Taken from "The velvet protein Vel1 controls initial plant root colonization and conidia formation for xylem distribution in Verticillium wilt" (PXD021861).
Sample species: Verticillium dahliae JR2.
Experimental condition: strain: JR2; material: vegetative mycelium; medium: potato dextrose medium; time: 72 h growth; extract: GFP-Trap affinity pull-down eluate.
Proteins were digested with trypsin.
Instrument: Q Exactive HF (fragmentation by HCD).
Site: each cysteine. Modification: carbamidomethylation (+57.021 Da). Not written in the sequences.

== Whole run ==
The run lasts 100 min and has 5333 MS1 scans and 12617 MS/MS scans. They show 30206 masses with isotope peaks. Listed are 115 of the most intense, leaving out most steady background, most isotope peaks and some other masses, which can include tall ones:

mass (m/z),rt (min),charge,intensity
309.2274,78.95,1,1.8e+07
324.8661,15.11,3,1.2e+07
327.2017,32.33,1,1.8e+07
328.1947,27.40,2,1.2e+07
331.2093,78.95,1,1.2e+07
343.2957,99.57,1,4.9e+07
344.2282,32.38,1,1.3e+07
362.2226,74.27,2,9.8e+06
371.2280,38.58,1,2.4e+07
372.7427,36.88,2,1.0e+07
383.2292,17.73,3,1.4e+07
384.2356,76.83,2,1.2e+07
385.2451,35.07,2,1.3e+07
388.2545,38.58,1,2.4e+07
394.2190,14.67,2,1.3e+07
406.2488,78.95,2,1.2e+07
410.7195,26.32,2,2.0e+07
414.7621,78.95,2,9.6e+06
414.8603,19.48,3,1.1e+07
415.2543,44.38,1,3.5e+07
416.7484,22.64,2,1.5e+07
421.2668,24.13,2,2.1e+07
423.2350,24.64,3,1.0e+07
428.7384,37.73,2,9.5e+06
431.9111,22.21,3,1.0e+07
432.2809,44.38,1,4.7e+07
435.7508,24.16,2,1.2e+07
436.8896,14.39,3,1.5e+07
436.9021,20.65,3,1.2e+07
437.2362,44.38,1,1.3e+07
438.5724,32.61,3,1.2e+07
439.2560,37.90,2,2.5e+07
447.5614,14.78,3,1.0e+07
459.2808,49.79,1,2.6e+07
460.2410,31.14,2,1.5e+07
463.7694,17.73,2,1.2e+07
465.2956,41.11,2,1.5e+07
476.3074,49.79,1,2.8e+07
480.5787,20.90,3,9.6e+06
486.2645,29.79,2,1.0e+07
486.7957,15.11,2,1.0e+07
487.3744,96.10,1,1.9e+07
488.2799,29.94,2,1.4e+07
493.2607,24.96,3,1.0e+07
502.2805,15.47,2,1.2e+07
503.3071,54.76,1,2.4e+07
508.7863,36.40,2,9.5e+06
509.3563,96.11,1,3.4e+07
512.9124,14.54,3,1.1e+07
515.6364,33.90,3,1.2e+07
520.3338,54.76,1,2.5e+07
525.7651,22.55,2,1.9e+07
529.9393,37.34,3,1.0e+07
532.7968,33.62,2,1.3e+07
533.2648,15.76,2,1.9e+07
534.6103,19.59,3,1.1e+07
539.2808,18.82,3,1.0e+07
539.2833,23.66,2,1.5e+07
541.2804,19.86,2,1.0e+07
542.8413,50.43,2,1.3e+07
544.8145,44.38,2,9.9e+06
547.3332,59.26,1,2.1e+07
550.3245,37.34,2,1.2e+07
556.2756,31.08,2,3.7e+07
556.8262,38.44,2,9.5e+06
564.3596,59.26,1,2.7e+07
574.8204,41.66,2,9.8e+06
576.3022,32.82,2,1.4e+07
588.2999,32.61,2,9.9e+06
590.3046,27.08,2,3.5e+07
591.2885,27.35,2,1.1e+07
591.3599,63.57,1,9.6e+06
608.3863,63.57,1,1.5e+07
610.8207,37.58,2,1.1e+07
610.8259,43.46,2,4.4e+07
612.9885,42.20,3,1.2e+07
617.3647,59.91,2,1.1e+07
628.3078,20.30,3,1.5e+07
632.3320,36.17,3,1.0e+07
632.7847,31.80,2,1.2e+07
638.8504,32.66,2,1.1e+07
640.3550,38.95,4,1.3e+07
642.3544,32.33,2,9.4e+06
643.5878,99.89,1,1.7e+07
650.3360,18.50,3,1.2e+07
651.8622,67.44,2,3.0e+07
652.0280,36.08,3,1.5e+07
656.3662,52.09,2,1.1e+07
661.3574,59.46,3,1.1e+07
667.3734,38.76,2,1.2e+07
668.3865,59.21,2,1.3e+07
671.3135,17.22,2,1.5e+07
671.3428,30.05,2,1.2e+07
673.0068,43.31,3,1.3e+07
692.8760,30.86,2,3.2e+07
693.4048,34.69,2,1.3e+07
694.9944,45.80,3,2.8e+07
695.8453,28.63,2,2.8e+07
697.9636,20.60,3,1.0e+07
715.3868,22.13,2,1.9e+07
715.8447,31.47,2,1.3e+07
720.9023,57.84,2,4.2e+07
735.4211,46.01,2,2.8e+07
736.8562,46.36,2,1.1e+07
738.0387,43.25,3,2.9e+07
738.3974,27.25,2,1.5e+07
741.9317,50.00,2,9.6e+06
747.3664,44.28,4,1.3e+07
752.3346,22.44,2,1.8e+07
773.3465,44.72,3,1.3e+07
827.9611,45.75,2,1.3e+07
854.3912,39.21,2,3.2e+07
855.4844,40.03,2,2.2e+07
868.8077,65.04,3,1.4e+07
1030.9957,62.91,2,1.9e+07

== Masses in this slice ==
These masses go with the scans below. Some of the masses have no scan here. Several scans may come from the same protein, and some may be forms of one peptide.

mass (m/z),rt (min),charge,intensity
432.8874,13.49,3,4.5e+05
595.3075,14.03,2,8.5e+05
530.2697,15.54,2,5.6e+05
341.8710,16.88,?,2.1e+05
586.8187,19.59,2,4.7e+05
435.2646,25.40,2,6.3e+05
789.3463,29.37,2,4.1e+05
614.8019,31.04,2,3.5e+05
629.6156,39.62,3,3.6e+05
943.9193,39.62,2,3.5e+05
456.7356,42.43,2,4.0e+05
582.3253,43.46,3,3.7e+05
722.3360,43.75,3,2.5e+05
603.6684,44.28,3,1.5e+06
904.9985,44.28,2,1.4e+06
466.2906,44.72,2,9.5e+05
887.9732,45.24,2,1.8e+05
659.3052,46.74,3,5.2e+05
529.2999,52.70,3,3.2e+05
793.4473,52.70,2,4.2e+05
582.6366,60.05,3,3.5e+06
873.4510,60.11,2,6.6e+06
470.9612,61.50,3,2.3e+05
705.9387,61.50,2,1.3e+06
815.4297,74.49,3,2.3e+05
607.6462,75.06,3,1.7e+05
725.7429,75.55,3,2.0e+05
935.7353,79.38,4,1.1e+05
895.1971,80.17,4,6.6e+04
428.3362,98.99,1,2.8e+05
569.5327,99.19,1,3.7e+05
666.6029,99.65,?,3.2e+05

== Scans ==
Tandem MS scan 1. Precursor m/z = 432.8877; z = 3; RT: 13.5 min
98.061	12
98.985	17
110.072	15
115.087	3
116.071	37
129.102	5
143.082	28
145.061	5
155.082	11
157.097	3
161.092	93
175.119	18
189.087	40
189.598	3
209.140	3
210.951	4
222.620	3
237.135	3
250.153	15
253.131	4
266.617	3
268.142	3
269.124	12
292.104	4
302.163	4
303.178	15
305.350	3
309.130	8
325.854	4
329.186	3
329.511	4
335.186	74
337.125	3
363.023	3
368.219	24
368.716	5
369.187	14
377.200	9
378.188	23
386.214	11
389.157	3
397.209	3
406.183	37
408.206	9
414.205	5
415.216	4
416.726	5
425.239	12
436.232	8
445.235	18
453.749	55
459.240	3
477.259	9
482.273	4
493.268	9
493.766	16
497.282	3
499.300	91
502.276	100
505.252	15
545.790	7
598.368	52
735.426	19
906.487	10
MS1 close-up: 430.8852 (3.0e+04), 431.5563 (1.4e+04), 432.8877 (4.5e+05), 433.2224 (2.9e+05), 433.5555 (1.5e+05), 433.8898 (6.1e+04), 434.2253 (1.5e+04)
Suggested sequence: unknown

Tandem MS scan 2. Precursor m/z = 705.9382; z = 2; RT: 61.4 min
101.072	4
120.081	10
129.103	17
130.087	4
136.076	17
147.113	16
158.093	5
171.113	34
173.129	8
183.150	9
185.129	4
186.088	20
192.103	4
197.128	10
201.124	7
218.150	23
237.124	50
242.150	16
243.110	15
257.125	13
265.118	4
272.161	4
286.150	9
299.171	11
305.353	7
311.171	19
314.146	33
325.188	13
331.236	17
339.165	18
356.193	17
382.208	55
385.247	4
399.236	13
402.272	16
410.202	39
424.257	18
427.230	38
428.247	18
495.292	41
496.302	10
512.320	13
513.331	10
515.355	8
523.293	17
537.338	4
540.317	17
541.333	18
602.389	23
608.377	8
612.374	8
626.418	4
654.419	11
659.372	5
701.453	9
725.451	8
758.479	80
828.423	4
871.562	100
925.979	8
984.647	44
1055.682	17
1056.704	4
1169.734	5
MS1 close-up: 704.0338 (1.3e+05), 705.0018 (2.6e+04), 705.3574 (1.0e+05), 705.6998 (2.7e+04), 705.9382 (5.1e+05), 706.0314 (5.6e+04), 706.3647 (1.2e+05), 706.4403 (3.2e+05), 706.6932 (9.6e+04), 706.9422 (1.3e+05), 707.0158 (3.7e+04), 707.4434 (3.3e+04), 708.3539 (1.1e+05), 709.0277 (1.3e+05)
Suggested sequence: LGANAILGVSLAIAK
Estimated confidence: firm, 99%
Protein: Enolase (BJF96_g7533, A0A2J8FR21)
Peak identities: 147.113 [y1]; 218.150 [y2]; 331.236 [y3]; 402.272 [y4]; 515.355 [y5]; 602.389 [y6]; 701.453 [y7]; 758.479 [y8]; 871.562 [y9]; 984.647 [y10]; 1055.682 [y11]; 1169.734 [y12]; 171.113 [b2]; 242.150 [b3]; 356.193 [b4]; 427.230 [b5]; 540.317 [b6]; 129.103 [y1-H2O]; 130.087 [y1-NH3]; 201.124 [y2-NH3]; 385.247 [y4-NH3]; 612.374 [y13-NH3^2+]; 339.165 [b4-NH3]; 410.202 [b5-NH3]; 523.293 [b6-NH3]; 399.236 [a5]; 512.320 [a6]; 158.093 [int AN-CO]; 185.129 [int AI]; 186.088 [int AN]; 243.110 [int GAN]; 257.125 [int ANA]; 272.161 [int SLA]; 299.171 [int NAI]; 314.146 [int GANA]

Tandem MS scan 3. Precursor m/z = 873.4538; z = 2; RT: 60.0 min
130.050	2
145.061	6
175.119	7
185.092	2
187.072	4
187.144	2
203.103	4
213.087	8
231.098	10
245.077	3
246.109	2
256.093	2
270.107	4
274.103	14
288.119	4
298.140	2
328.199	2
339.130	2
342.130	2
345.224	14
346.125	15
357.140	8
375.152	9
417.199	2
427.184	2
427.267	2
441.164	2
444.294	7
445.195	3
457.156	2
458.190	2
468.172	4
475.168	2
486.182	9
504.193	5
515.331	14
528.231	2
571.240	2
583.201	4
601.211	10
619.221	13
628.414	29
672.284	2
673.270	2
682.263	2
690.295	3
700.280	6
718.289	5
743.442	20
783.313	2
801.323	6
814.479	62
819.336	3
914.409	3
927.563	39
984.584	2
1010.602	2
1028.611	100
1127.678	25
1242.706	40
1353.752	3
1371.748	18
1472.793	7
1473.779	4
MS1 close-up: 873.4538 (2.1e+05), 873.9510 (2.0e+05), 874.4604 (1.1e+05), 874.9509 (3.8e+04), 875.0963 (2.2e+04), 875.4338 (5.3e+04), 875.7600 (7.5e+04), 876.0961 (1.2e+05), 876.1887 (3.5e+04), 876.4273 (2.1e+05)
Suggested sequence: SGETEDVTIADIAVGLR
Estimated confidence: firm, 99%
Protein: Enolase (BJF96_g7533, A0A2J8FR21)
Peak identities: 175.119 [y1]; 345.224 [y3]; 444.294 [y4]; 515.331 [y5]; 628.414 [y6]; 743.442 [y7]; 814.479 [y8]; 927.563 [y9]; 1028.611 [y10]; 1127.678 [y11]; 1242.706 [y12]; 1371.748 [y13]; 1472.793 [y14]; 145.061 [b2]; 274.103 [b3]; 375.152 [b4]; 504.193 [b5]; 619.221 [b6]; 718.289 [b7]; 819.336 [b8]; 328.199 [y3-NH3]; 427.267 [y4-NH3]; 1010.602 [y10-H2O]; 256.093 [b3-H2O]; 357.140 [b4-H2O]; 486.182 [b5-H2O]; 601.211 [b6-H2O]; 700.280 [b7-H2O]; 801.323 [b8-H2O]; 914.409 [b9-H2O]; 246.109 [a3]; 690.295 [a7]; 187.072 [int GE]; 203.103 [int ET-CO]; 213.087 [int ET-H2O]; 231.098 [int ET]; 245.077 [int ED]; 270.107 [int GET-H2O]; 288.119 [int GET]; 346.125 [int TED]; 445.195 [int TEDV]; 475.168 [int ETED]

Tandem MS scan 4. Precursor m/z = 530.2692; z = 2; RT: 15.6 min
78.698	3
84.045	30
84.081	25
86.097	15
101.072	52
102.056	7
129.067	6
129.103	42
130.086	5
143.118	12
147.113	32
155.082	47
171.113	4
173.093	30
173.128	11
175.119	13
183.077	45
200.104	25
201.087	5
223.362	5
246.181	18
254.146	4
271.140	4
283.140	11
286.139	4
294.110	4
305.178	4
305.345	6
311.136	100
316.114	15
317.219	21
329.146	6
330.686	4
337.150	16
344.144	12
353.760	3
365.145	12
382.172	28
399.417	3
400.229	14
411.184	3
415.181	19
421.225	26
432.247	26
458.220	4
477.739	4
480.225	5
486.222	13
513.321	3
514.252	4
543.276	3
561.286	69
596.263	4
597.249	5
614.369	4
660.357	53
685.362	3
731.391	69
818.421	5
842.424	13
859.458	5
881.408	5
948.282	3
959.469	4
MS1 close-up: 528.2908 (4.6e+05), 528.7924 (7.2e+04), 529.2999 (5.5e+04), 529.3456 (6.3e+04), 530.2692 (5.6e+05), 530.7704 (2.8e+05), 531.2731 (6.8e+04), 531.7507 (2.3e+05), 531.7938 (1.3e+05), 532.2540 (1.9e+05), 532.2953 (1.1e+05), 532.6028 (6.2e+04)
Suggested sequence: EAQAVEDAVK
Estimated confidence: firm, 99%
Protein: 3-isopropylmalate dehydrogenase (BJF96_g4458, A0AA44WK55)
Peak identities: 147.113 [y1]; 246.181 [y2]; 317.219 [y3]; 432.247 [y4]; 561.286 [y5]; 660.357 [y6]; 330.686 [y6^2+]; 731.391 [y7]; 859.458 [y8]; 201.087 [b2]; 329.146 [b3]; 129.103 [y1-H2O]; 130.086 [y1-NH3]; 543.276 [y5-H2O]; 842.424 [y8-NH3]; 421.225 [y8-H2O^2+]; 183.077 [b2-H2O]; 311.136 [b3-H2O]; 382.172 [b4-H2O]; 102.056 [a1]; 173.093 [a2]; 143.118 [int AV-CO]; 171.113 [int AV]; 200.104 [int AQ]; 271.140 [int AQA]; 286.139 [int DAV]; 316.114 [int EDA]; 344.144 [int VED]; 415.181 [int AVED]; 84.045 [immonium E-H2O]; 84.081 [immonium K-NH3]; 101.072 [immonium Q]

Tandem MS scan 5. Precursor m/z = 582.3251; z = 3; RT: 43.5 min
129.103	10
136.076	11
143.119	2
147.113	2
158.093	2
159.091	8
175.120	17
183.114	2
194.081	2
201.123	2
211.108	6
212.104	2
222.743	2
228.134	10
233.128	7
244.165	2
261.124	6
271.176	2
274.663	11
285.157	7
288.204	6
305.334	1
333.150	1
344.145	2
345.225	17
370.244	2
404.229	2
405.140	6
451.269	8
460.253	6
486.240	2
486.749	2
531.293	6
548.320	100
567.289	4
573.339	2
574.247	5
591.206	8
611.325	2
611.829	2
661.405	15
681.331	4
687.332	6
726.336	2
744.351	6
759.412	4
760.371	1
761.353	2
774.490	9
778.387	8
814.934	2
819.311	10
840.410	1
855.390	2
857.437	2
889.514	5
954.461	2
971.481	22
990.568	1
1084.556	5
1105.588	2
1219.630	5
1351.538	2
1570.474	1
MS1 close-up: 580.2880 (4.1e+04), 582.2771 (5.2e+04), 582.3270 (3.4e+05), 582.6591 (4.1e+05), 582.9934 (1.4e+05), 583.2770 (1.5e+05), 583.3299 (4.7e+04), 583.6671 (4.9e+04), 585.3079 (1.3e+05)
Suggested sequence: VQGIKNDTDLLPYLR
Estimated confidence: firm, 99%
Protein: Fumarylacetoacetase (BJF96_g5660, A0AA44WKB7)
Peak identities: 175.120 [y1]; 288.204 [y2]; 451.269 [y3]; 548.320 [y4]; 274.663 [y4^2+]; 661.405 [y5]; 774.490 [y6]; 889.514 [y7]; 990.568 [y8]; 1105.588 [y9]; 1219.630 [y10]; 759.412 [y13^2+]; 228.134 [b2]; 285.157 [b3]; 971.481 [b9]; 486.240 [b9^2+]; 1084.556 [b10]; 158.093 [y1-NH3]; 271.176 [y2-NH3]; 531.293 [y4-NH3]; 814.934 [y14-NH3^2+]; 211.108 [b2-NH3]; 954.461 [b9-NH3]; 233.128 [int PY-CO]; 261.124 [int PY]; 136.076 [immonium Y]

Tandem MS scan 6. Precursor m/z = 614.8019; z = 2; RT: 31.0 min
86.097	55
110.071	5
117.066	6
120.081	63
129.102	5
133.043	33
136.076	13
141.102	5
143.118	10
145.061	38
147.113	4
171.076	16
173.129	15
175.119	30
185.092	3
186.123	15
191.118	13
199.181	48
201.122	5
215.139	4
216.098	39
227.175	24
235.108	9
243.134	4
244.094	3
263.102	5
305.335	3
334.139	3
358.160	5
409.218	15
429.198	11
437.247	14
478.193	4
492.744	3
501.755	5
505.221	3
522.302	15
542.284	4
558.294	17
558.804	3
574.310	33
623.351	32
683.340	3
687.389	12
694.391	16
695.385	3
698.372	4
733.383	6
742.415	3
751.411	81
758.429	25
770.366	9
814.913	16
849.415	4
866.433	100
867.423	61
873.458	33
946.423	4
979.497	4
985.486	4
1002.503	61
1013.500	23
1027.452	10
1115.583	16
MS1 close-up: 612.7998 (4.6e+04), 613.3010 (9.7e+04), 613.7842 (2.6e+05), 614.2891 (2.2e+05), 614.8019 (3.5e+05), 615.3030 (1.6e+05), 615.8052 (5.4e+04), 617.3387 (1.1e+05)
Suggested sequence: SGAFDGATIAYR
Estimated confidence: firm, 99%
Protein: Glyoxylate reductase (BJF96_g5167, A0A2J8F7M6)
Peak identities: 175.119 [y1]; 409.218 [y3]; 522.302 [y4]; 623.351 [y5]; 694.391 [y6]; 751.411 [y7]; 866.433 [y8]; 1013.500 [y9]; 145.061 [b2]; 216.098 [b3]; 478.193 [b5]; 849.415 [y8-NH3]; 117.066 [a2]; 215.139 [int TI]; 235.108 [int AY]; 244.094 [int DGA]; 263.102 [int FD]; 334.139 [int AFD]; 86.097 [immonium L/I]; 120.081 [immonium F]; 136.076 [immonium Y]
Likely also present: ILEDAIHYVR/2 at m/z 614.85, with 227.175 [b2]; 437.247 [y3]; 542.284 [b5]; 574.310 [y4]; 758.429 [y6]; 873.458 [y7]; 1002.503 [y8]; 1115.583 [y9]

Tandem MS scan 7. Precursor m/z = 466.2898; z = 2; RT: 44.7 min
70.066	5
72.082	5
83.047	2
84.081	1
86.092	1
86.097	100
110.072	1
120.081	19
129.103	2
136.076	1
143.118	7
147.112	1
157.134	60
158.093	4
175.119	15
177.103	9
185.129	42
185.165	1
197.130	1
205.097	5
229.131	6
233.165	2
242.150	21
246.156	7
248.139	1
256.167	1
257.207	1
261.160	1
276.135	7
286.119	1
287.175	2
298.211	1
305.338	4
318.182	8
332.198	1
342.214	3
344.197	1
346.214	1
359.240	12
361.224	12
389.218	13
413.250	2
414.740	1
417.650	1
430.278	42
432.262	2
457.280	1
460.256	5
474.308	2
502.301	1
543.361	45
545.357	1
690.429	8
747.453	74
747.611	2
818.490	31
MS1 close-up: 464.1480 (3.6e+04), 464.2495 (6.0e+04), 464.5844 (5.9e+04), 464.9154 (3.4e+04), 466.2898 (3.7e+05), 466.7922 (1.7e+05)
Suggested sequence: LAGFLAIAR
Estimated confidence: firm, 99%
Protein: 3-isopropylmalate dehydrogenase (BJF96_g4458, A0AA44WK55)
Peak identities: 175.119 [y1]; 246.156 [y2]; 359.240 [y3]; 430.278 [y4]; 543.361 [y5]; 690.429 [y6]; 747.453 [y7]; 818.490 [y8]; 185.129 [b2]; 242.150 [b3]; 389.218 [b4]; 502.301 [b5]; 158.093 [y1-NH3]; 229.131 [y2-NH3]; 342.214 [y3-NH3]; 413.250 [y4-NH3]; 157.134 [a2]; 361.224 [a4]; 474.308 [a5]; 457.280 [prec-H2O^2+]; 177.103 [int GF-CO]; 205.097 [int GF]; 233.165 [int FL-CO]; 256.167 [int AIA]; 261.160 [int FL]; 276.135 [int AGF]; 298.211 [int LAI]; 318.182 [int GFL]; 332.198 [int FLA]; 86.097 [immonium L/I]; 120.081 [immonium F]

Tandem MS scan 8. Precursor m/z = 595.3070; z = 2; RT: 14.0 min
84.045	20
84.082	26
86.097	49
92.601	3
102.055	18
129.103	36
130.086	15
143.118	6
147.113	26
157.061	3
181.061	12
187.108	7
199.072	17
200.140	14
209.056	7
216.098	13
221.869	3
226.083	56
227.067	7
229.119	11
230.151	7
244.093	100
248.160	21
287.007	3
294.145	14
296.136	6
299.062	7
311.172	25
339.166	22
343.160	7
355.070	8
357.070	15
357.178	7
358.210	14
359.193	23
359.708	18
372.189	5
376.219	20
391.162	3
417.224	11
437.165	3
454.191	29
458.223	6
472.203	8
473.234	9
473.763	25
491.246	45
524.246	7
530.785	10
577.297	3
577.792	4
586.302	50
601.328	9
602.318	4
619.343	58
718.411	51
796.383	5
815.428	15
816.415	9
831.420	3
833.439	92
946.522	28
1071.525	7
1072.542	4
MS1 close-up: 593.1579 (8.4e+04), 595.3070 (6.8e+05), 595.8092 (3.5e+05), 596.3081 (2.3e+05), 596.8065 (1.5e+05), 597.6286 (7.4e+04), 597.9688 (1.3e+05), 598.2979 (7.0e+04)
Suggested sequence: ENIDVKDQTK
Estimated confidence: firm, 99%
Protein: Enolase (BJF96_g7533, A0A2J8FR21)
Peak identities: 147.113 [y1]; 248.160 [y2]; 376.219 [y3]; 491.246 [y4]; 619.343 [y5]; 718.411 [y6]; 359.708 [y6^2+]; 833.439 [y7]; 417.224 [y7^2+]; 946.522 [y8]; 473.763 [y8^2+]; 530.785 [y9^2+]; 244.093 [b2]; 357.178 [b3]; 472.203 [b4]; 129.103 [y1-H2O]; 130.086 [y1-NH3]; 230.151 [y2-H2O]; 358.210 [y3-H2O]; 359.193 [y3-NH3]; 473.234 [y4-H2O]; 601.328 [y5-H2O]; 602.318 [y5-NH3]; 815.428 [y7-H2O]; 816.415 [y7-NH3]; 226.083 [b2-H2O]; 227.067 [b2-NH3]; 339.166 [b3-H2O]; 454.191 [b4-H2O]; 796.383 [b7-H2O]; 102.055 [a1]; 216.098 [a2]; 586.302 [prec-H2O^2+]; 229.119 [int ID]; 343.160 [int NID]; 372.189 [int KDQ]; 458.223 [int DVKD]; 84.045 [immonium E-H2O]; 84.082 [immonium K-NH3]; 86.097 [immonium L/I]

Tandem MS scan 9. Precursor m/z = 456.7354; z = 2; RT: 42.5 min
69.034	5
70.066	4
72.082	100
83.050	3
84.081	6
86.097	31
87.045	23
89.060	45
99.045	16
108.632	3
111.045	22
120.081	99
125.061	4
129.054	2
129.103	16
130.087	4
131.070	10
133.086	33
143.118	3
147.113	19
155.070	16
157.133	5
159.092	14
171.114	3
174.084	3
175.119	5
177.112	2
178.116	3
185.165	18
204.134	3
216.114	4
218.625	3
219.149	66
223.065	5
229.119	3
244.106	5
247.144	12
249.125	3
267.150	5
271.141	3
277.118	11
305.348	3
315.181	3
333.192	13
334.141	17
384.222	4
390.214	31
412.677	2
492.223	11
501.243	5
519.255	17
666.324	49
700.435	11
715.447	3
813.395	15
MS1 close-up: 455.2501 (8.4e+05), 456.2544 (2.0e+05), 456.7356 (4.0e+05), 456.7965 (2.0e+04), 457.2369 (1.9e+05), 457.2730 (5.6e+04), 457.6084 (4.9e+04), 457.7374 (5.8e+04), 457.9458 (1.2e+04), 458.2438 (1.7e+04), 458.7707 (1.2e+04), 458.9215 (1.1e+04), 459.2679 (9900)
Suggested sequence: VFFEGWK
Estimated confidence: firm, 99%
Protein: tRNA-binding domain-containing protein (BJF96_g8345, A0AA44WEZ0)
Peak identities: 147.113 [y1]; 333.192 [y2]; 390.214 [y3]; 519.255 [y4]; 666.324 [y5]; 813.395 [y6]; 247.144 [b2]; 129.103 [y1-H2O]; 130.087 [y1-NH3]; 315.181 [y2-H2O]; 501.243 [y4-H2O]; 219.149 [a2]; 216.114 [int GW-CO]; 244.106 [int GW]; 249.125 [int FE-CO]; 277.118 [int FE]; 334.141 [int FEG]; 72.082 [immonium V]; 84.081 [immonium K-NH3]; 120.081 [immonium F]; 159.092 [immonium W]

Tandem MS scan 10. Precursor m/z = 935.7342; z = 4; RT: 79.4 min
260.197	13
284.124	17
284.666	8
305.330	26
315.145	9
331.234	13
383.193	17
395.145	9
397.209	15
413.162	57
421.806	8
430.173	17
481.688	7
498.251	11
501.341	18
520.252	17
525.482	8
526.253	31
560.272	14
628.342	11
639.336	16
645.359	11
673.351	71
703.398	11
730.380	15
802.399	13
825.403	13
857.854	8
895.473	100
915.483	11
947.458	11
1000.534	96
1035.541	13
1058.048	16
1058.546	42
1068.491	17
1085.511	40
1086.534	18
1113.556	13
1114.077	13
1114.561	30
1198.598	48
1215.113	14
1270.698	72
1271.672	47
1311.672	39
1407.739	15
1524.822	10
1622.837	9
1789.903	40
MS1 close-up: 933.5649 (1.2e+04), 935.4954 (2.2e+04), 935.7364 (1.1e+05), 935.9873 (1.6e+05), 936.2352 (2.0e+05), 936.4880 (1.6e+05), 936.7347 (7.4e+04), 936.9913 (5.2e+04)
Suggested sequence: YLGPEIPAEDLLWQDPIPAVDHPLIDESDVAALK
Estimated confidence: good, 90%
Protein: Catalase-peroxidase (katG, A0A2J8CR15)
Peak identities: 260.197 [y2]; 331.234 [y3]; 501.341 [y5]; 703.398 [y7]; 947.458 [y9]; 1270.698 [y12]; 1407.739 [y13]; 1789.903 [y17]; 895.473 [y17^2+]; 1000.534 [y19^2+]; 1058.048 [y20^2+]; 1215.113 [y22^2+]; 1271.672 [y23^2+]; 560.272 [b5]; 673.351 [b6]; 1085.511 [b10]; 1198.598 [b11]; 1311.672 [b12]; 1113.556 [y21-NH3^2+]; 645.359 [a6]; 284.124 [int GPE]; 315.145 [int WQ]; 383.193 [int PAVD]; 397.209 [int LGPE]; 413.162 [int PAED]; 430.173 [int WQD]; 520.252 [int PAVDH]; 526.253 [int PAEDL]; 639.336 [int PAEDLL]

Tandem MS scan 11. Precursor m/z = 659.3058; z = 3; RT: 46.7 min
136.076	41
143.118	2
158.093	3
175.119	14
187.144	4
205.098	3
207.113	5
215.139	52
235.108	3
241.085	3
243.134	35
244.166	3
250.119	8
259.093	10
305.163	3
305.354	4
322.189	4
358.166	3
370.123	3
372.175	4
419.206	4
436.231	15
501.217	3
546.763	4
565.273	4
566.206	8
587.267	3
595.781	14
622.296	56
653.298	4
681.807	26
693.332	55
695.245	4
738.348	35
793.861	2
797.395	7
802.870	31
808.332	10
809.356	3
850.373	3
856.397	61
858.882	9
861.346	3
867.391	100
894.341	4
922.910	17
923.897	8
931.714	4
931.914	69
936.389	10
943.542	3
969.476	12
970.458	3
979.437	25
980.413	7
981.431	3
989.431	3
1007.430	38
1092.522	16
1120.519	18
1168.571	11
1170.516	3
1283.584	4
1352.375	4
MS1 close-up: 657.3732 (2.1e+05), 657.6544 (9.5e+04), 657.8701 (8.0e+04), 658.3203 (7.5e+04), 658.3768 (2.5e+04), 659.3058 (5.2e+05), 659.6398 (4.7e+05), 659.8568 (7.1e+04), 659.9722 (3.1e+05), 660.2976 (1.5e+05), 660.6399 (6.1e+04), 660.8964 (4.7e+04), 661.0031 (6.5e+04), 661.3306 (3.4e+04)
Suggested sequence: IEEELGDQAIYAGENFR plus a sodium ion in place of a proton (+21.982 Da), site not determined
Estimated confidence: good, 90%
Protein: Enolase (BJF96_g7533, A0A2J8FR21)
Peak identities: 175.119 [y1]; 322.189 [y2]; 436.231 [y3]; 565.273 [y4]; 622.296 [y5]; 693.332 [y6]; 856.397 [y7]; 969.476 [y8]; 1168.571 [y10]; 653.298 [y11^2+]; 681.807 [y12^2+]; 738.348 [y13^2+]; 802.870 [y14^2+]; 867.391 [y15^2+]; 931.914 [y16^2+]; 243.134 [b2]; 372.175 [b3]; 501.217 [b4]; 808.332 [b7]; 936.389 [b8]; 1007.430 [b9]; 1120.519 [b10]; 1283.584 [b11]; 158.093 [y1-NH3]; 305.163 [y2-NH3]; 419.206 [y3-NH3]; 793.861 [y14-H2O^2+]; 858.882 [y15-NH3^2+]; 922.910 [y16-H2O^2+]; 989.431 [b9-H2O]; 215.139 [a2]; 979.437 [a9]; 1092.522 [a10]; 207.113 [int YA-CO]; 235.108 [int YA]; 259.093 [int EE]; 136.076 [immonium Y]

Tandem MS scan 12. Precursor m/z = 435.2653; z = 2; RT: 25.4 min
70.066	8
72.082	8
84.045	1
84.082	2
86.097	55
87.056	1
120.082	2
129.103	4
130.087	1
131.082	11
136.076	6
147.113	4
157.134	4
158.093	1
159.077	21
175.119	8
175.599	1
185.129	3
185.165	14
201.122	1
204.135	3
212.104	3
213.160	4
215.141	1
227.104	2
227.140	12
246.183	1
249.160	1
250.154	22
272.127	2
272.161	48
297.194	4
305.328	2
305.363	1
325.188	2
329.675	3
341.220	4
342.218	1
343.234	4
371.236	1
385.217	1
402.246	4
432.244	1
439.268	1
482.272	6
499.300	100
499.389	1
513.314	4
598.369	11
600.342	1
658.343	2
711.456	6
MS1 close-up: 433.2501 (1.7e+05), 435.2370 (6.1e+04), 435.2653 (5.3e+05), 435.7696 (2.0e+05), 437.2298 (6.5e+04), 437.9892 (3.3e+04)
Suggested sequence: SALVPGGLR
Estimated confidence: firm, 99%
Protein: Serine hydroxymethyltransferase (BJF96_g990, A0AA44WR76)
Peak identities: 175.119 [y1]; 402.246 [y4]; 499.300 [y5]; 250.154 [y5^2+]; 598.369 [y6]; 711.456 [y7]; 159.077 [b2]; 272.161 [b3]; 158.093 [y1-NH3]; 385.217 [y4-NH3]; 482.272 [y5-NH3]; 131.082 [a2]; 157.134 [int AL-CO]; 185.129 [int AL]; 185.165 [int LV-CO]; 212.104 [int PGG]; 213.160 [int LV]; 325.188 [int PGGL]; 70.066 [immonium P]; 72.082 [immonium V]; 86.097 [immonium L/I]

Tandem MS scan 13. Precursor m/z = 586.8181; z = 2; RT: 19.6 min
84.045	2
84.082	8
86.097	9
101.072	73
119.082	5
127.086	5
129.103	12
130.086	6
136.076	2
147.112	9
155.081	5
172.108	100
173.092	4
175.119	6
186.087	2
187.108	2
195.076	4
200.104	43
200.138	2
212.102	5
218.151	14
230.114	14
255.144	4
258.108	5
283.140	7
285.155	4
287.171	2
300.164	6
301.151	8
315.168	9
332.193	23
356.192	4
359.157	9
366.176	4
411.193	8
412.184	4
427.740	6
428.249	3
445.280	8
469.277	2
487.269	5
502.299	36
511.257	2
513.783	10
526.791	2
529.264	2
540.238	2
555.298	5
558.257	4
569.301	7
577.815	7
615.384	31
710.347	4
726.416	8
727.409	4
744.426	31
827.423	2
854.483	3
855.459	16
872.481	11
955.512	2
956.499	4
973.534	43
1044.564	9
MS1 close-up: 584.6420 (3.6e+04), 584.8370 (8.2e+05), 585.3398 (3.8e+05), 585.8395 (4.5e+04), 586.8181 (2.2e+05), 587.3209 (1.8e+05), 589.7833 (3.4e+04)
Suggested sequence: no reliable match

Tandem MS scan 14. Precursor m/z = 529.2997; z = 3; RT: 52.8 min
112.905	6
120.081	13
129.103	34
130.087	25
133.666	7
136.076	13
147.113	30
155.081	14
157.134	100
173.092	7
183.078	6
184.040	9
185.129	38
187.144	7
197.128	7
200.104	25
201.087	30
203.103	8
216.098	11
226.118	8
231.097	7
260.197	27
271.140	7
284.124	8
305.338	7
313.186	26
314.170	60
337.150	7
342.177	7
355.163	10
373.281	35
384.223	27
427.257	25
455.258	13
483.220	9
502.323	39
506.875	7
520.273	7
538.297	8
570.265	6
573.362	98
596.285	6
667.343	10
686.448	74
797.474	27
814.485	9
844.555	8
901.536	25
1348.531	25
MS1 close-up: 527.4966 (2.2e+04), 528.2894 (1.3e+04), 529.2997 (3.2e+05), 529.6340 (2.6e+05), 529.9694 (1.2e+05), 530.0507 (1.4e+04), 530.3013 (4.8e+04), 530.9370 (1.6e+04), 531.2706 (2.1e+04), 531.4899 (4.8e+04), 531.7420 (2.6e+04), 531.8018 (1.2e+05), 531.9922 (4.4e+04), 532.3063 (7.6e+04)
Suggested sequence: AIQAATESQIAELLK
Estimated confidence: firm, 99%
Protein: Uncharacterized protein (VDGE_30297, A0A444RUP2)
Peak identities: 147.113 [y1]; 260.197 [y2]; 373.281 [y3]; 187.144 [y3^2+]; 502.323 [y4]; 573.362 [y5]; 686.448 [y6]; 901.536 [y8]; 185.129 [b2]; 313.186 [b3]; 384.223 [b4]; 455.258 [b5]; 129.103 [y1-H2O]; 130.087 [y1-NH3]; 797.474 [y7-NH3]; 538.297 [b6-H2O]; 667.343 [b7-H2O]; 157.134 [a2]; 155.081 [int AT-H2O]; 173.092 [int AT]; 183.078 [int AE-H2O]; 200.104 [int QA]; 201.087 [int AE]; 203.103 [int TE-CO]; 216.098 [int SQ]; 231.097 [int TE]; 271.140 [int QAA]; 314.170 [int IAE]; 427.257 [int IAEL]

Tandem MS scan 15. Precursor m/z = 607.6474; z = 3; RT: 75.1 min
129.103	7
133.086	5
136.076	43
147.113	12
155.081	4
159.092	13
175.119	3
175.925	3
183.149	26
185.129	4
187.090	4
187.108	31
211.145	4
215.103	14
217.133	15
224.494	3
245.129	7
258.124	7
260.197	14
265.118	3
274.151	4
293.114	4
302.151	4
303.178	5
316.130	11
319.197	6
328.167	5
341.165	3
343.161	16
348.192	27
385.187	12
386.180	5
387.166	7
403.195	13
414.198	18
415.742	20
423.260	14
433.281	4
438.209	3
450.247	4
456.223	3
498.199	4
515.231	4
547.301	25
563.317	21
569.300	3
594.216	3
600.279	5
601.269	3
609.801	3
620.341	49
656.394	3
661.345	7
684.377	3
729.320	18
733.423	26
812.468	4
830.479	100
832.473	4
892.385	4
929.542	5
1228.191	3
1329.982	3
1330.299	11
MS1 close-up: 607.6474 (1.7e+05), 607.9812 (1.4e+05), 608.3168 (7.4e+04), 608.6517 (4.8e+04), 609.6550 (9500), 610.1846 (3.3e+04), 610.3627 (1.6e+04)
Suggested sequence: DVQAWEYVPLGPFTAK
Estimated confidence: firm, 99%
Protein: Fumarylacetoacetase (BJF96_g5660, A0AA44WKB7)
Peak identities: 147.113 [y1]; 319.197 [y3]; 563.317 [y5]; 620.341 [y6]; 733.423 [y7]; 830.479 [y8]; 415.742 [y8^2+]; 929.542 [y9]; 569.300 [y15^3+]; 215.103 [b2]; 343.161 [b3]; 414.198 [b4]; 600.279 [b5]; 729.320 [b6]; 892.385 [b7]; 129.103 [y1-H2O]; 812.468 [y8-H2O]; 187.108 [a2]; 155.081 [int GP]; 183.149 [int PL-CO]; 211.145 [int PL]; 217.133 [int PF-CO]; 245.129 [int PF]; 258.124 [int AW]; 265.118 [int EY-CO]; 293.114 [int EY]; 302.151 [int GPF]; 316.130 [int WE]; 386.180 [int QAW]; 387.166 [int AWE]; 403.195 [int GPFT]; 136.076 [immonium Y]; 159.092 [immonium W]

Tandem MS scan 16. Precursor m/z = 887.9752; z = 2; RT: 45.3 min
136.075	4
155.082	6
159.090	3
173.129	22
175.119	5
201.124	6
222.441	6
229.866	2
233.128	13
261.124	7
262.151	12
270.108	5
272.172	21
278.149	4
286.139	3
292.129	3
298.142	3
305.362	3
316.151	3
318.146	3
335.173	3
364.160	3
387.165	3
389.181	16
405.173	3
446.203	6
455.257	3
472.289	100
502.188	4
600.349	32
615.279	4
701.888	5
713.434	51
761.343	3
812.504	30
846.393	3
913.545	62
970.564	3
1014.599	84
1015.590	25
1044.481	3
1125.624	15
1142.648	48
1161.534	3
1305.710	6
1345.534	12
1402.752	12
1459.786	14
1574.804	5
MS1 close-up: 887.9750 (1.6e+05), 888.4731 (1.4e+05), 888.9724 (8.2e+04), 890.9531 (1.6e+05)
Suggested sequence: SLDGPYQTTVLQPISR
Estimated confidence: firm, 99%
Protein: BAR domain-containing protein (BJF96_g9709, A0A2J8DGB0)
Peak identities: 175.119 [y1]; 262.151 [y2]; 472.289 [y4]; 600.349 [y5]; 713.434 [y6]; 812.504 [y7]; 913.545 [y8]; 1014.599 [y9]; 1142.648 [y10]; 1305.710 [y11]; 1402.752 [y12]; 701.888 [y12^2+]; 1459.786 [y13]; 1574.804 [y14]; 201.124 [b2]; 316.151 [b3]; 761.343 [b7]; 455.257 [y4-NH3]; 1125.624 [y10-NH3]; 298.142 [b3-H2O]; 615.279 [b6-H2O]; 1044.481 [b10-H2O]; 173.129 [a2]; 155.082 [int GP]; 233.128 [int PY-CO]; 261.124 [int PY]; 270.108 [int DGP]; 286.139 [int LDG]; 292.129 [int YQ]; 318.146 [int GPY]; 389.181 [int PYQ]; 446.203 [int GPYQ]; 136.075 [immonium Y]

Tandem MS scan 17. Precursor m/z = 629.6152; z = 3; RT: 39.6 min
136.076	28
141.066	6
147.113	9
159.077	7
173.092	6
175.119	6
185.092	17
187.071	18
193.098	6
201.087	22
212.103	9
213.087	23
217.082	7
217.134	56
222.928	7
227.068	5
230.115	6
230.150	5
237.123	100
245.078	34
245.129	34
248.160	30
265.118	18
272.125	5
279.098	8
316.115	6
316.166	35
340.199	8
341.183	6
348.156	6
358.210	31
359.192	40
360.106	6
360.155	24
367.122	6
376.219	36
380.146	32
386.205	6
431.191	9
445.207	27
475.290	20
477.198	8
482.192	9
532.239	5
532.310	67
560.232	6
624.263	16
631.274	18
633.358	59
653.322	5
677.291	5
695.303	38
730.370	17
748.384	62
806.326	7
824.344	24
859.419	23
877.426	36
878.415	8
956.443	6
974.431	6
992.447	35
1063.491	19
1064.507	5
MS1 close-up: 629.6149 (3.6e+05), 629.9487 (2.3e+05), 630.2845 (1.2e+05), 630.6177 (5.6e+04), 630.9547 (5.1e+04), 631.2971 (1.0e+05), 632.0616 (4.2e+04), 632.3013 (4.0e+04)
Suggested sequence: TYDPFAEADEDTGVQTK
Estimated confidence: firm, 99%
Protein: SUI1 domain-containing protein (BJF96_g8714, A0A2J8BT41)
Peak identities: 147.113 [y1]; 248.160 [y2]; 376.219 [y3]; 475.290 [y4]; 532.310 [y5]; 633.358 [y6]; 748.384 [y7]; 877.426 [y8]; 992.447 [y9]; 1063.491 [y10]; 265.118 [b2]; 380.146 [b3]; 477.198 [b4]; 624.263 [b5]; 695.303 [b6]; 824.344 [b7]; 230.150 [y2-H2O]; 358.210 [y3-H2O]; 359.192 [y3-NH3]; 730.370 [y7-H2O]; 859.419 [y8-H2O]; 974.431 [y9-H2O]; 677.291 [b6-H2O]; 806.326 [b7-H2O]; 237.123 [a2]; 141.066 [int TG-H2O]; 159.077 [int TG]; 173.092 [int AE-CO]; 185.092 [int DP-CO]; 187.071 [int AD]; 201.087 [int AE]; 212.103 [int QT-H2O]; 213.087 [int DP]; 217.082 [int DT]; 217.134 [int PF-CO]; 227.068 [int DE-H2O]; 230.115 [int QT]; 245.078 [int DE]; 245.129 [int PF]; 272.125 [int AEA]; 279.098 [int YD]; 316.115 [int EAD]; 316.166 [int PFA]; 348.156 [int FAE]; 360.106 [int DED]; 360.155 [int DPF]; 386.205 [int TGVQ]; 431.191 [int DPFA]; 445.207 [int PFAE]; 631.274 [int PFAEAD]; 136.076 [immonium Y]

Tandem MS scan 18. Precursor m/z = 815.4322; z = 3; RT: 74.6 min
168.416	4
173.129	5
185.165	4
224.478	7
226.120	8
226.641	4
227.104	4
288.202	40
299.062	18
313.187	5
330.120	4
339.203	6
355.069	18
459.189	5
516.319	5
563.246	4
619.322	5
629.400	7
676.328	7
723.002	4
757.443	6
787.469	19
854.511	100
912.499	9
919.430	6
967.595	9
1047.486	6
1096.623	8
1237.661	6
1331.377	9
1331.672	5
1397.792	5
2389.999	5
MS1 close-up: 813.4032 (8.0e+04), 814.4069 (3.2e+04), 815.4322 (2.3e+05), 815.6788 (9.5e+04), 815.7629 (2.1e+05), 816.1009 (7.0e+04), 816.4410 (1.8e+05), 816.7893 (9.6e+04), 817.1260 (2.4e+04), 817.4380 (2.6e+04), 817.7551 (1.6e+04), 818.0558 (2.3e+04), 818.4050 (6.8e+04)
Suggested sequence: AAYEQLNEQLSTELPQLIDLR
Estimated confidence: firm, 99%
Protein: BAR domain-containing protein (BJF96_g9709, A0A2J8DGB0)
Peak identities: 288.202 [y2]; 516.319 [y4]; 629.400 [y5]; 757.443 [y6]; 854.511 [y7]; 967.595 [y8]; 1096.623 [y9]; 1397.792 [y12]; 563.246 [b5]; 676.328 [b6]; 919.430 [b8]; 1047.486 [b9]; 226.120 [int PQ]; 339.203 [int LPQ]

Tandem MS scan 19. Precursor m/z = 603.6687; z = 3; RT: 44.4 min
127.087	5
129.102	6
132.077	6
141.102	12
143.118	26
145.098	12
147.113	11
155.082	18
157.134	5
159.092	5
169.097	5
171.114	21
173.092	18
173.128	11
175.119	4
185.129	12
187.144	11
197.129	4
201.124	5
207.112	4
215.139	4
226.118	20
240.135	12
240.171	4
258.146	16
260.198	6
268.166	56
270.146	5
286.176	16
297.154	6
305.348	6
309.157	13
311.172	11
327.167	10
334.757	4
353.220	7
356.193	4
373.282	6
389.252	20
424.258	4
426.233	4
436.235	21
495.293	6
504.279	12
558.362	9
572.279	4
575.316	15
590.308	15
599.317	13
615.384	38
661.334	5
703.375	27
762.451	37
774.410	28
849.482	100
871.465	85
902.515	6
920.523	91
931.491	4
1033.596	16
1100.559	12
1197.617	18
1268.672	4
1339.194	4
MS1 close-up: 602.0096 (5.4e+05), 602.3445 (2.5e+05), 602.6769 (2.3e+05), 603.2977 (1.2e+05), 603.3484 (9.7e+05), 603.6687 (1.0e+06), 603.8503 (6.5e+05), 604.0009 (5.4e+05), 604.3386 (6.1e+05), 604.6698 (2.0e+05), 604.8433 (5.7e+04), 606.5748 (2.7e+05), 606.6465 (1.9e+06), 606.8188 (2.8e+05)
Suggested sequence: AVSIGLAPGATPAQADLTR
Estimated confidence: firm, 99%
Protein: Translocator protein (BJF96_g4731, A0AA44WLG3)
Peak identities: 175.119 [y1]; 389.252 [y3]; 504.279 [y4]; 575.316 [y5]; 703.375 [y6]; 774.410 [y7]; 871.465 [y8]; 436.235 [y8^2+]; 1100.559 [y11]; 1197.617 [y12]; 599.317 [y12^2+]; 1268.672 [y13]; 171.114 [b2]; 258.146 [b3]; 590.308 [y12-H2O^2+]; 240.135 [b3-H2O]; 353.220 [b4-H2O]; 920.523 [b11-H2O]; 143.118 [a2]; 127.087 [int PG-CO]; 141.102 [int AP-CO]; 145.098 [int AT-CO]; 155.082 [int PG]; 157.134 [int LA-CO]; 169.097 [int AP]; 173.092 [int AT]; 173.128 [int SI-CO]; 185.129 [int LA]; 187.144 [int LT-CO]; 197.129 [int LT-H2O]; 201.124 [int SI]; 215.139 [int LT]; 226.118 [int APG]; 270.146 [int ATP]; 297.154 [int PAQ]; 327.167 [int PGAT]

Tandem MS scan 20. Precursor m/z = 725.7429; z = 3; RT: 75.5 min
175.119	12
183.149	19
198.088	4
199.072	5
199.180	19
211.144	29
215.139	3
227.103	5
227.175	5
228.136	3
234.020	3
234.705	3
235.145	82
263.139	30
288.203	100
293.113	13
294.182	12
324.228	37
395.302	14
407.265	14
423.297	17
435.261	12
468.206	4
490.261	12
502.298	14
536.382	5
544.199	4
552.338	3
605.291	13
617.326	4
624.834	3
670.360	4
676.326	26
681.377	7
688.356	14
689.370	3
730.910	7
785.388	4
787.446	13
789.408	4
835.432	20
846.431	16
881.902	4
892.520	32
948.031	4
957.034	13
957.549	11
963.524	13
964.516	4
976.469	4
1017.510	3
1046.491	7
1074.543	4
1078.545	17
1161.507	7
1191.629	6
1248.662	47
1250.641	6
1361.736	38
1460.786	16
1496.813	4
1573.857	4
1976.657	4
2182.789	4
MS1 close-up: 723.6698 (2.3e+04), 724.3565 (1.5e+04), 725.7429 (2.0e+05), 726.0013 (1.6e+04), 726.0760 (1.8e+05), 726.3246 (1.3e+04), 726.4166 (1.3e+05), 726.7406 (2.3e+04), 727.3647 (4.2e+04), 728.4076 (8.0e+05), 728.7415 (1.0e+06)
Suggested sequence: VYEPLLVLGLDKFADVDIR
Estimated confidence: firm, 99%
Protein: 40S ribosomal protein S16 (BJF96_g1881, A0A2J8CCU4)
Peak identities: 175.119 [y1]; 288.203 [y2]; 502.298 [y4]; 617.326 [y5]; 688.356 [y6]; 835.432 [y7]; 963.524 [y8]; 1078.545 [y9]; 1191.629 [y10]; 1248.662 [y11]; 624.834 [y11^2+]; 1361.736 [y12]; 681.377 [y12^2+]; 1460.786 [y13]; 730.910 [y13^2+]; 787.446 [y14^2+]; 892.520 [y16^2+]; 957.034 [y17^2+]; 263.139 [b2]; 670.360 [y6-H2O]; 948.031 [y17-H2O^2+]; 235.145 [a2]; 183.149 [int PL-CO]; 199.180 [int LL-CO]; 211.144 [int PL]; 227.103 [int EP]; 227.175 [int LL]; 293.113 [int YE]; 324.228 [int PLL]; 423.297 [int PLLV]; 536.382 [int PLLVL]

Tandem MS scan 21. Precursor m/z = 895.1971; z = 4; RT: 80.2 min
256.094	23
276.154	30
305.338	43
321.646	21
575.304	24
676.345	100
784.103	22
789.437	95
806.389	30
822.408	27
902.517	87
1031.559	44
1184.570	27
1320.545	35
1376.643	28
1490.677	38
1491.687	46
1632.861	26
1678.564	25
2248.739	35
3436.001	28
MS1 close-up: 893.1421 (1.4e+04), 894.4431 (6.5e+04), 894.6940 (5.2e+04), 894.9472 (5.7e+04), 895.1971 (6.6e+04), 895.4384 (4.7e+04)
Suggested sequence: KYGQSAGNVGDEGGVAPDIQTADEALELITDAIEK as its M+3 isotope
Estimated confidence: tentative, 60%
Protein: Enolase (BJF96_g7533, A0A2J8FR21), if the peptide is right
Peak identities: 276.154 [y2]; 575.304 [y5]; 676.345 [y6]; 789.437 [y7]; 902.517 [y8]; 1031.559 [y9]; 806.389 [b8]; 1490.677 [b16]; 1491.687 [b16 M+1]

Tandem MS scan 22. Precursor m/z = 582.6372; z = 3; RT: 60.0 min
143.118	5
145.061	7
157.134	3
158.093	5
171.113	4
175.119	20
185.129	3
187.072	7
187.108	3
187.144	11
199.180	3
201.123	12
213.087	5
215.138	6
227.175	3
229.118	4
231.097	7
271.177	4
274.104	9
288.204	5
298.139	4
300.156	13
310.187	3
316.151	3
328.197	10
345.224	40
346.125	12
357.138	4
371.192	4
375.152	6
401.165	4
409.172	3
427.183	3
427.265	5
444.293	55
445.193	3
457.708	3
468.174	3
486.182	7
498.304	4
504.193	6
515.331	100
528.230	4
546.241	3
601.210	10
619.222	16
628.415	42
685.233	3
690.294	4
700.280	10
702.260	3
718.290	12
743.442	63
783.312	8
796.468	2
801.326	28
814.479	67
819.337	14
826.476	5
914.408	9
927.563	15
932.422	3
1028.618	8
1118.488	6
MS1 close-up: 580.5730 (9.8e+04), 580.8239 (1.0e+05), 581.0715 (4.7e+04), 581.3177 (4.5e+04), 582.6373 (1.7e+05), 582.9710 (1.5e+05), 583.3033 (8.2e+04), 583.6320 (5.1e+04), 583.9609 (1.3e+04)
Same neutral mass as scan 3, in a different charge state and at about the same time. Shared peaks include that scan's y3, y4, y5, y6, y7, y8, y9 and y10.
Suggested sequence: SGETEDVTIADIAVGLR
Estimated confidence: firm, 99%
Protein: Enolase (BJF96_g7533, A0A2J8FR21)
Peak identities: 175.119 [y1]; 288.204 [y2]; 345.224 [y3]; 444.293 [y4]; 515.331 [y5]; 628.415 [y6]; 743.442 [y7]; 814.479 [y8]; 927.563 [y9]; 1028.618 [y10]; 145.061 [b2]; 274.104 [b3]; 375.152 [b4]; 504.193 [b5]; 619.222 [b6]; 718.290 [b7]; 819.337 [b8]; 932.422 [b9]; 1118.488 [b11]; 158.093 [y1-NH3]; 271.177 [y2-NH3]; 328.197 [y3-NH3]; 427.265 [y4-NH3]; 498.304 [y5-NH3]; 796.468 [y8-H2O]; 357.138 [b4-H2O]; 486.182 [b5-H2O]; 601.210 [b6-H2O]; 700.280 [b7-H2O]; 801.326 [b8-H2O]; 914.408 [b9-H2O]; 690.294 [a7]; 143.118 [int AV-CO]; 157.134 [int IA-CO]; 171.113 [int AV]; 185.129 [int IA]; 187.072 [int GE]; 187.144 [int TI-CO]; 201.123 [int VT]; 213.087 [int ET-H2O]; 215.138 [int TI]; 229.118 [int DI]; 231.097 [int ET]; 298.139 [int DVT-H2O]; 300.156 [int IAD]; 316.151 [int DVT]; 346.125 [int TED]; 371.192 [int ADIA]; 445.193 [int TEDV]

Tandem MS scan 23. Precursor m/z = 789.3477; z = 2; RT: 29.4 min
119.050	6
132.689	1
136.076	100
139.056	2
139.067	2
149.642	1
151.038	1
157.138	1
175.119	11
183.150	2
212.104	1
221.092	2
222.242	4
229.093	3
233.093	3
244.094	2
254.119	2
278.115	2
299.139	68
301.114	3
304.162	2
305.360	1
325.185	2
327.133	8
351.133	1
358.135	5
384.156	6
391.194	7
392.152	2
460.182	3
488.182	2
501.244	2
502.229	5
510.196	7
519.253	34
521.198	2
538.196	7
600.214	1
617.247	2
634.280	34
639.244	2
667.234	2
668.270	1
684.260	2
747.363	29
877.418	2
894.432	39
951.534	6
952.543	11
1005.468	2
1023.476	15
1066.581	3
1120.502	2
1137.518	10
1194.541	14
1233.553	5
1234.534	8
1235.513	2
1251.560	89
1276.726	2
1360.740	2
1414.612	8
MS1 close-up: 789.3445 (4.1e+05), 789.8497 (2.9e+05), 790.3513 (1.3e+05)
Suggested sequence: YYGGNEFIDQSER
Estimated confidence: firm, 99%
Protein: Serine hydroxymethyltransferase (BJF96_g990, A0AA44WR76)
Peak identities: 175.119 [y1]; 304.162 [y2]; 391.194 [y3]; 519.253 [y4]; 634.280 [y5]; 747.363 [y6]; 894.432 [y7]; 1023.476 [y8]; 1137.518 [y9]; 1194.541 [y10]; 1251.560 [y11]; 327.133 [b2]; 384.156 [b3]; 684.260 [b6]; 501.244 [y4-H2O]; 502.229 [y4-NH3]; 617.247 [y5-NH3]; 1005.468 [y8-H2O]; 1120.502 [y9-NH3]; 1233.553 [y11-H2O]; 1234.534 [y11-NH3]; 538.196 [b5-NH3]; 667.234 [b6-NH3]; 299.139 [a2]; 221.092 [int YG]; 229.093 [int GGN]; 244.094 [int NE]; 278.115 [int YGG]; 301.114 [int GNE]; 358.135 [int GGNE]; 136.076 [immonium Y]

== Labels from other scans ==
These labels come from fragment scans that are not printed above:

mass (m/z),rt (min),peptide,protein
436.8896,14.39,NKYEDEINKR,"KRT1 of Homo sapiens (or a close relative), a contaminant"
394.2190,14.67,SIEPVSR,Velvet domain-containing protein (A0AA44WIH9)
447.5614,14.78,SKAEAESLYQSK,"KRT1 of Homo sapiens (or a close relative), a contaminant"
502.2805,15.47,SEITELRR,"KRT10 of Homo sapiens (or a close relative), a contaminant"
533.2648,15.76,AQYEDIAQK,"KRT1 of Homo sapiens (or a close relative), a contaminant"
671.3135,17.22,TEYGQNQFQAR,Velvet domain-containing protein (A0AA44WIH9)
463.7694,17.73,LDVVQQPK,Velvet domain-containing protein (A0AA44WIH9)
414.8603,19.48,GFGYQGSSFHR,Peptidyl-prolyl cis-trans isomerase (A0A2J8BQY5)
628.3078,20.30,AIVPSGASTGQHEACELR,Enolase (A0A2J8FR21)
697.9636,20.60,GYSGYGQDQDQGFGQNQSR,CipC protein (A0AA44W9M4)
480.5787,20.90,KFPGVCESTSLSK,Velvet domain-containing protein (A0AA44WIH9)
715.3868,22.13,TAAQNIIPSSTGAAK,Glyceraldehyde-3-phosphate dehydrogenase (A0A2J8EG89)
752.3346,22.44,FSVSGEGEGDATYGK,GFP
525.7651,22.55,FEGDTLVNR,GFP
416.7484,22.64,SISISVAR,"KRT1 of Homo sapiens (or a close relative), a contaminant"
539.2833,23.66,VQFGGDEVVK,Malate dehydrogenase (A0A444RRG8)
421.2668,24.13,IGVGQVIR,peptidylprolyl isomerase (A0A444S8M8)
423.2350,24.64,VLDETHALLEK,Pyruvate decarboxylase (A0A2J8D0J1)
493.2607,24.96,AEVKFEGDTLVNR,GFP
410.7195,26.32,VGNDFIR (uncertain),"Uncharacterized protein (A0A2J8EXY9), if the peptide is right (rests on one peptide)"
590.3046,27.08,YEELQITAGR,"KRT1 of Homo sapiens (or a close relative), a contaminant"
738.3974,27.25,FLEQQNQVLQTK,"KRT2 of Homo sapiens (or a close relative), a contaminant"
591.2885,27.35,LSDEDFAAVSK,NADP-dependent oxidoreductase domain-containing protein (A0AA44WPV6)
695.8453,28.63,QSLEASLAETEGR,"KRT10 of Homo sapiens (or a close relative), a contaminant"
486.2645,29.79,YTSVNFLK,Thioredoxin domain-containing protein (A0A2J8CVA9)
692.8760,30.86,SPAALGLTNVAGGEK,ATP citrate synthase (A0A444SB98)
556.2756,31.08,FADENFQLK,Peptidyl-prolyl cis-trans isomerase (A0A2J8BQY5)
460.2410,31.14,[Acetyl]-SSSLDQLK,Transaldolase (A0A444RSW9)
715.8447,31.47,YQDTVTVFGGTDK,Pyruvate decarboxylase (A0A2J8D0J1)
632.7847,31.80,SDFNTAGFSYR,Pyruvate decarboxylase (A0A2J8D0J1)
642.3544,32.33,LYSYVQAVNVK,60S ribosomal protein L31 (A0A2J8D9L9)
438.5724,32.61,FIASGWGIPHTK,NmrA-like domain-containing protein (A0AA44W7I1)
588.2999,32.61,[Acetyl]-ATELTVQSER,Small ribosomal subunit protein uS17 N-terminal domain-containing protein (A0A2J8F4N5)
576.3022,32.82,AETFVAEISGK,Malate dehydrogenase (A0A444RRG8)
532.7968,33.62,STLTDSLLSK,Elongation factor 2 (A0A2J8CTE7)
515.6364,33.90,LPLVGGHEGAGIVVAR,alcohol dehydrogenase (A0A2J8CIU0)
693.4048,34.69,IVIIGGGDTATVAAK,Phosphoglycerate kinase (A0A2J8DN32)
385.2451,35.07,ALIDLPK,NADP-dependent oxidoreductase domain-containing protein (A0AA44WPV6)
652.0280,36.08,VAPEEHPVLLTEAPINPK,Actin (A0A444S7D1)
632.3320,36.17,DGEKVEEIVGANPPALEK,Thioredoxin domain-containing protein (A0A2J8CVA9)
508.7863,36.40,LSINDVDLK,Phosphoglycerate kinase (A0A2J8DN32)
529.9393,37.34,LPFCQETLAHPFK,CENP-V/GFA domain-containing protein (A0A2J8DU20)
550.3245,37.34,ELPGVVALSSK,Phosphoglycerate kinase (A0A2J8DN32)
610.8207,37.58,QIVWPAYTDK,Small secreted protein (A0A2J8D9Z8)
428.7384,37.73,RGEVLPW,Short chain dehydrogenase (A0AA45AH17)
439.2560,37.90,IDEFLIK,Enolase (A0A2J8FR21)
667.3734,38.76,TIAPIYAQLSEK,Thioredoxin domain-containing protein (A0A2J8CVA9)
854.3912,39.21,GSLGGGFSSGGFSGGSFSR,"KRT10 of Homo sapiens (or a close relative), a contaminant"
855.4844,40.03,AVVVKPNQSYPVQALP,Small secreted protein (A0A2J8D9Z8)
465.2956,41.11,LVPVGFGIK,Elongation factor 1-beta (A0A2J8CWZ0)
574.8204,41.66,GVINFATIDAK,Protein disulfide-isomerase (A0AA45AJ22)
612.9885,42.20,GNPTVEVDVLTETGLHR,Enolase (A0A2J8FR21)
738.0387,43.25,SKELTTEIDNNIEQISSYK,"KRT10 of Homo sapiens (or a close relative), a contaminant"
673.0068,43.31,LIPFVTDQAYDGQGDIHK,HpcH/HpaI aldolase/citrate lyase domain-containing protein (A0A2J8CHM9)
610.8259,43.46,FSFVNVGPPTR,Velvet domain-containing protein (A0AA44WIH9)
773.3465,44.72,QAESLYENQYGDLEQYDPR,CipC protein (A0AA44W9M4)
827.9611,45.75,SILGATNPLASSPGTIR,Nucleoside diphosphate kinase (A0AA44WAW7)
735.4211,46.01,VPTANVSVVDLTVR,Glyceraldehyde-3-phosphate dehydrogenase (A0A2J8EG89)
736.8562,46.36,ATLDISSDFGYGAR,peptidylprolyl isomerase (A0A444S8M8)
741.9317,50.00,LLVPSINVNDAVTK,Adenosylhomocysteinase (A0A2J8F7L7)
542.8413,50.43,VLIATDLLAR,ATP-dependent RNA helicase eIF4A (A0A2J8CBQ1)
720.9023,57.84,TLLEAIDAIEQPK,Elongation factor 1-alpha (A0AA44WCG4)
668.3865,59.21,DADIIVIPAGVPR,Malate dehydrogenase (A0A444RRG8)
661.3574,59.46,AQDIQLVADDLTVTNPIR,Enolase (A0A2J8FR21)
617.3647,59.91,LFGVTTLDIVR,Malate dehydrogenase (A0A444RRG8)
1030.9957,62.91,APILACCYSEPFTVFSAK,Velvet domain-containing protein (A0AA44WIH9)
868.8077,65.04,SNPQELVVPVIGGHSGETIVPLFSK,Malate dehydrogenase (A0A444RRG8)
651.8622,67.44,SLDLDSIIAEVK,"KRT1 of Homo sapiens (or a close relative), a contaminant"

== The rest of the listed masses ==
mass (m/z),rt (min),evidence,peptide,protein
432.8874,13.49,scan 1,unassigned,-
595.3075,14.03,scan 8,ENIDVKDQTK,Enolase (A0A2J8FR21)
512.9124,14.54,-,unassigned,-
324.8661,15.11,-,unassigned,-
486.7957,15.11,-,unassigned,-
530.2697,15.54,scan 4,EAQAVEDAVK,3-isopropylmalate dehydrogenase (A0AA44WK55)
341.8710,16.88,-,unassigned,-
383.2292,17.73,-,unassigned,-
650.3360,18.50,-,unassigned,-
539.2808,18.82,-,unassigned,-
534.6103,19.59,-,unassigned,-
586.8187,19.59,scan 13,unassigned,-
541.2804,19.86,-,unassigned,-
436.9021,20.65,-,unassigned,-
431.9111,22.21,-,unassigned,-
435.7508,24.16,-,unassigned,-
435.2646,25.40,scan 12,SALVPGGLR,Serine hydroxymethyltransferase (A0AA44WR76)
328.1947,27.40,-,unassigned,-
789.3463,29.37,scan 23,YYGGNEFIDQSER,Serine hydroxymethyltransferase (A0AA44WR76)
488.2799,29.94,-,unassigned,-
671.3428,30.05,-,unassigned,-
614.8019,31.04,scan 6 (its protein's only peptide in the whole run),SGAFDGATIAYR,Glyoxylate reductase (A0A2J8F7M6) (rests on one peptide)
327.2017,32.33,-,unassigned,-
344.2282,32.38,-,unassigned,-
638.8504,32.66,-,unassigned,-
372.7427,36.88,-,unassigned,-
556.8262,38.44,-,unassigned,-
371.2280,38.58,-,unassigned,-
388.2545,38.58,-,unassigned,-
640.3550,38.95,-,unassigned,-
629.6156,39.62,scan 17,TYDPFAEADEDTGVQTK,SUI1 domain-containing protein (A0A2J8BT41)
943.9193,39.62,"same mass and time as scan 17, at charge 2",TYDPFAEADEDTGVQTK,SUI1 domain-containing protein (A0A2J8BT41)
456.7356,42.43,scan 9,VFFEGWK,tRNA-binding domain-containing protein (A0AA44WEZ0)
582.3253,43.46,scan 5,VQGIKNDTDLLPYLR,Fumarylacetoacetase (A0AA44WKB7)
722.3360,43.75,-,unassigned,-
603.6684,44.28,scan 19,AVSIGLAPGATPAQADLTR,Translocator protein (A0AA44WLG3)
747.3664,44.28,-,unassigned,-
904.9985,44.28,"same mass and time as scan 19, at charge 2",AVSIGLAPGATPAQADLTR,Translocator protein (A0AA44WLG3)
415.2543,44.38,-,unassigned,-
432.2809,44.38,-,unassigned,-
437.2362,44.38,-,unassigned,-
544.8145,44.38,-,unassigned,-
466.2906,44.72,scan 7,LAGFLAIAR,3-isopropylmalate dehydrogenase (A0AA44WK55)
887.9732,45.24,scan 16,SLDGPYQTTVLQPISR,BAR domain-containing protein (A0A2J8DGB0)
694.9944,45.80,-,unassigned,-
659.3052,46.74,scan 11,IEEELGDQAIYAGENFR + a sodium ion in place of a proton (+21.982 Da) (site open),Enolase (A0A2J8FR21)
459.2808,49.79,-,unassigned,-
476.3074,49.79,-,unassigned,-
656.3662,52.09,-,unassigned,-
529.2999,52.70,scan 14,AIQAATESQIAELLK,Uncharacterized protein (A0A444RUP2)
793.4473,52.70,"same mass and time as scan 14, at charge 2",AIQAATESQIAELLK,Uncharacterized protein (A0A444RUP2)
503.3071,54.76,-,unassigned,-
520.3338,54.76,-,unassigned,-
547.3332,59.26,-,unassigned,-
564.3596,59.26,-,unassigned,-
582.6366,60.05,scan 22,SGETEDVTIADIAVGLR,Enolase (A0A2J8FR21)
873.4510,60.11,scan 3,SGETEDVTIADIAVGLR,Enolase (A0A2J8FR21)
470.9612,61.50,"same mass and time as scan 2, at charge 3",LGANAILGVSLAIAK,Enolase (A0A2J8FR21)
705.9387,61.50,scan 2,LGANAILGVSLAIAK,Enolase (A0A2J8FR21)
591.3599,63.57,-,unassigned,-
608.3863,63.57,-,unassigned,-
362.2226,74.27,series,"probably a PEG-type polymer or detergent, in a series with steps of C2H4O",-
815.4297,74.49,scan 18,AAYEQLNEQLSTELPQLIDLR,BAR domain-containing protein (A0A2J8DGB0)
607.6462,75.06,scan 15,DVQAWEYVPLGPFTAK,Fumarylacetoacetase (A0AA44WKB7)
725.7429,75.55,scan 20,VYEPLLVLGLDKFADVDIR,40S ribosomal protein S16 (A0A2J8CCU4)
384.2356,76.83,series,"probably a PEG-type polymer or detergent, in a series with steps of C2H4O",-
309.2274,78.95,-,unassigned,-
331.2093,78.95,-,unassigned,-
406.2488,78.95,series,"probably a PEG-type polymer or detergent, in a series with steps of C2H4O",-
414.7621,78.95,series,"probably a PEG-type polymer or detergent, in a series with steps of C2H4O",-
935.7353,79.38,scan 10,YLGPEIPAEDLLWQDPIPAVDHPLIDESDVAALK,katG
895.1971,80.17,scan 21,KYGQSAGNVGDEGGVAPDIQTADEALELITDAIEK as its M+3 isotope (uncertain),"Enolase (A0A2J8FR21), if the peptide is right"
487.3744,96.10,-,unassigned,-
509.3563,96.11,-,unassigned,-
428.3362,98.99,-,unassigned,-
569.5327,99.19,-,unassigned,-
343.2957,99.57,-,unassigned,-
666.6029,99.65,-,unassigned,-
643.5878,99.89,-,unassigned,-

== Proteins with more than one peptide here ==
- Scans 2, 3, 8, 11 and 22: 4 peptides of Enolase (BJF96_g7533, A0A2J8FR21). These scans cover residues 80-89, 106-120, 377-393 and 417-433 of its 438 residues. Scan 21 may belong here too.
- Scans 4 and 7: 2 peptides of 3-isopropylmalate dehydrogenase (BJF96_g4458, A0AA44WK55). These scans cover residues 173-181 and 322-331 of its 366 residues.
- Scans 5 and 15: 2 peptides of Fumarylacetoacetase (BJF96_g5660, A0AA44WKB7). These scans cover residues 251-266 and 287-301 of its 432 residues.
- Scans 12 and 23: 2 peptides of Serine hydroxymethyltransferase (BJF96_g990, A0AA44WR76). These scans cover residues 119-131 and 437-445 of its 536 residues.
- Scans 16 and 18: 2 peptides of BAR domain-containing protein (BJF96_g9709, A0A2J8DGB0). These scans cover residues 105-120 and 175-195 of its 261 residues.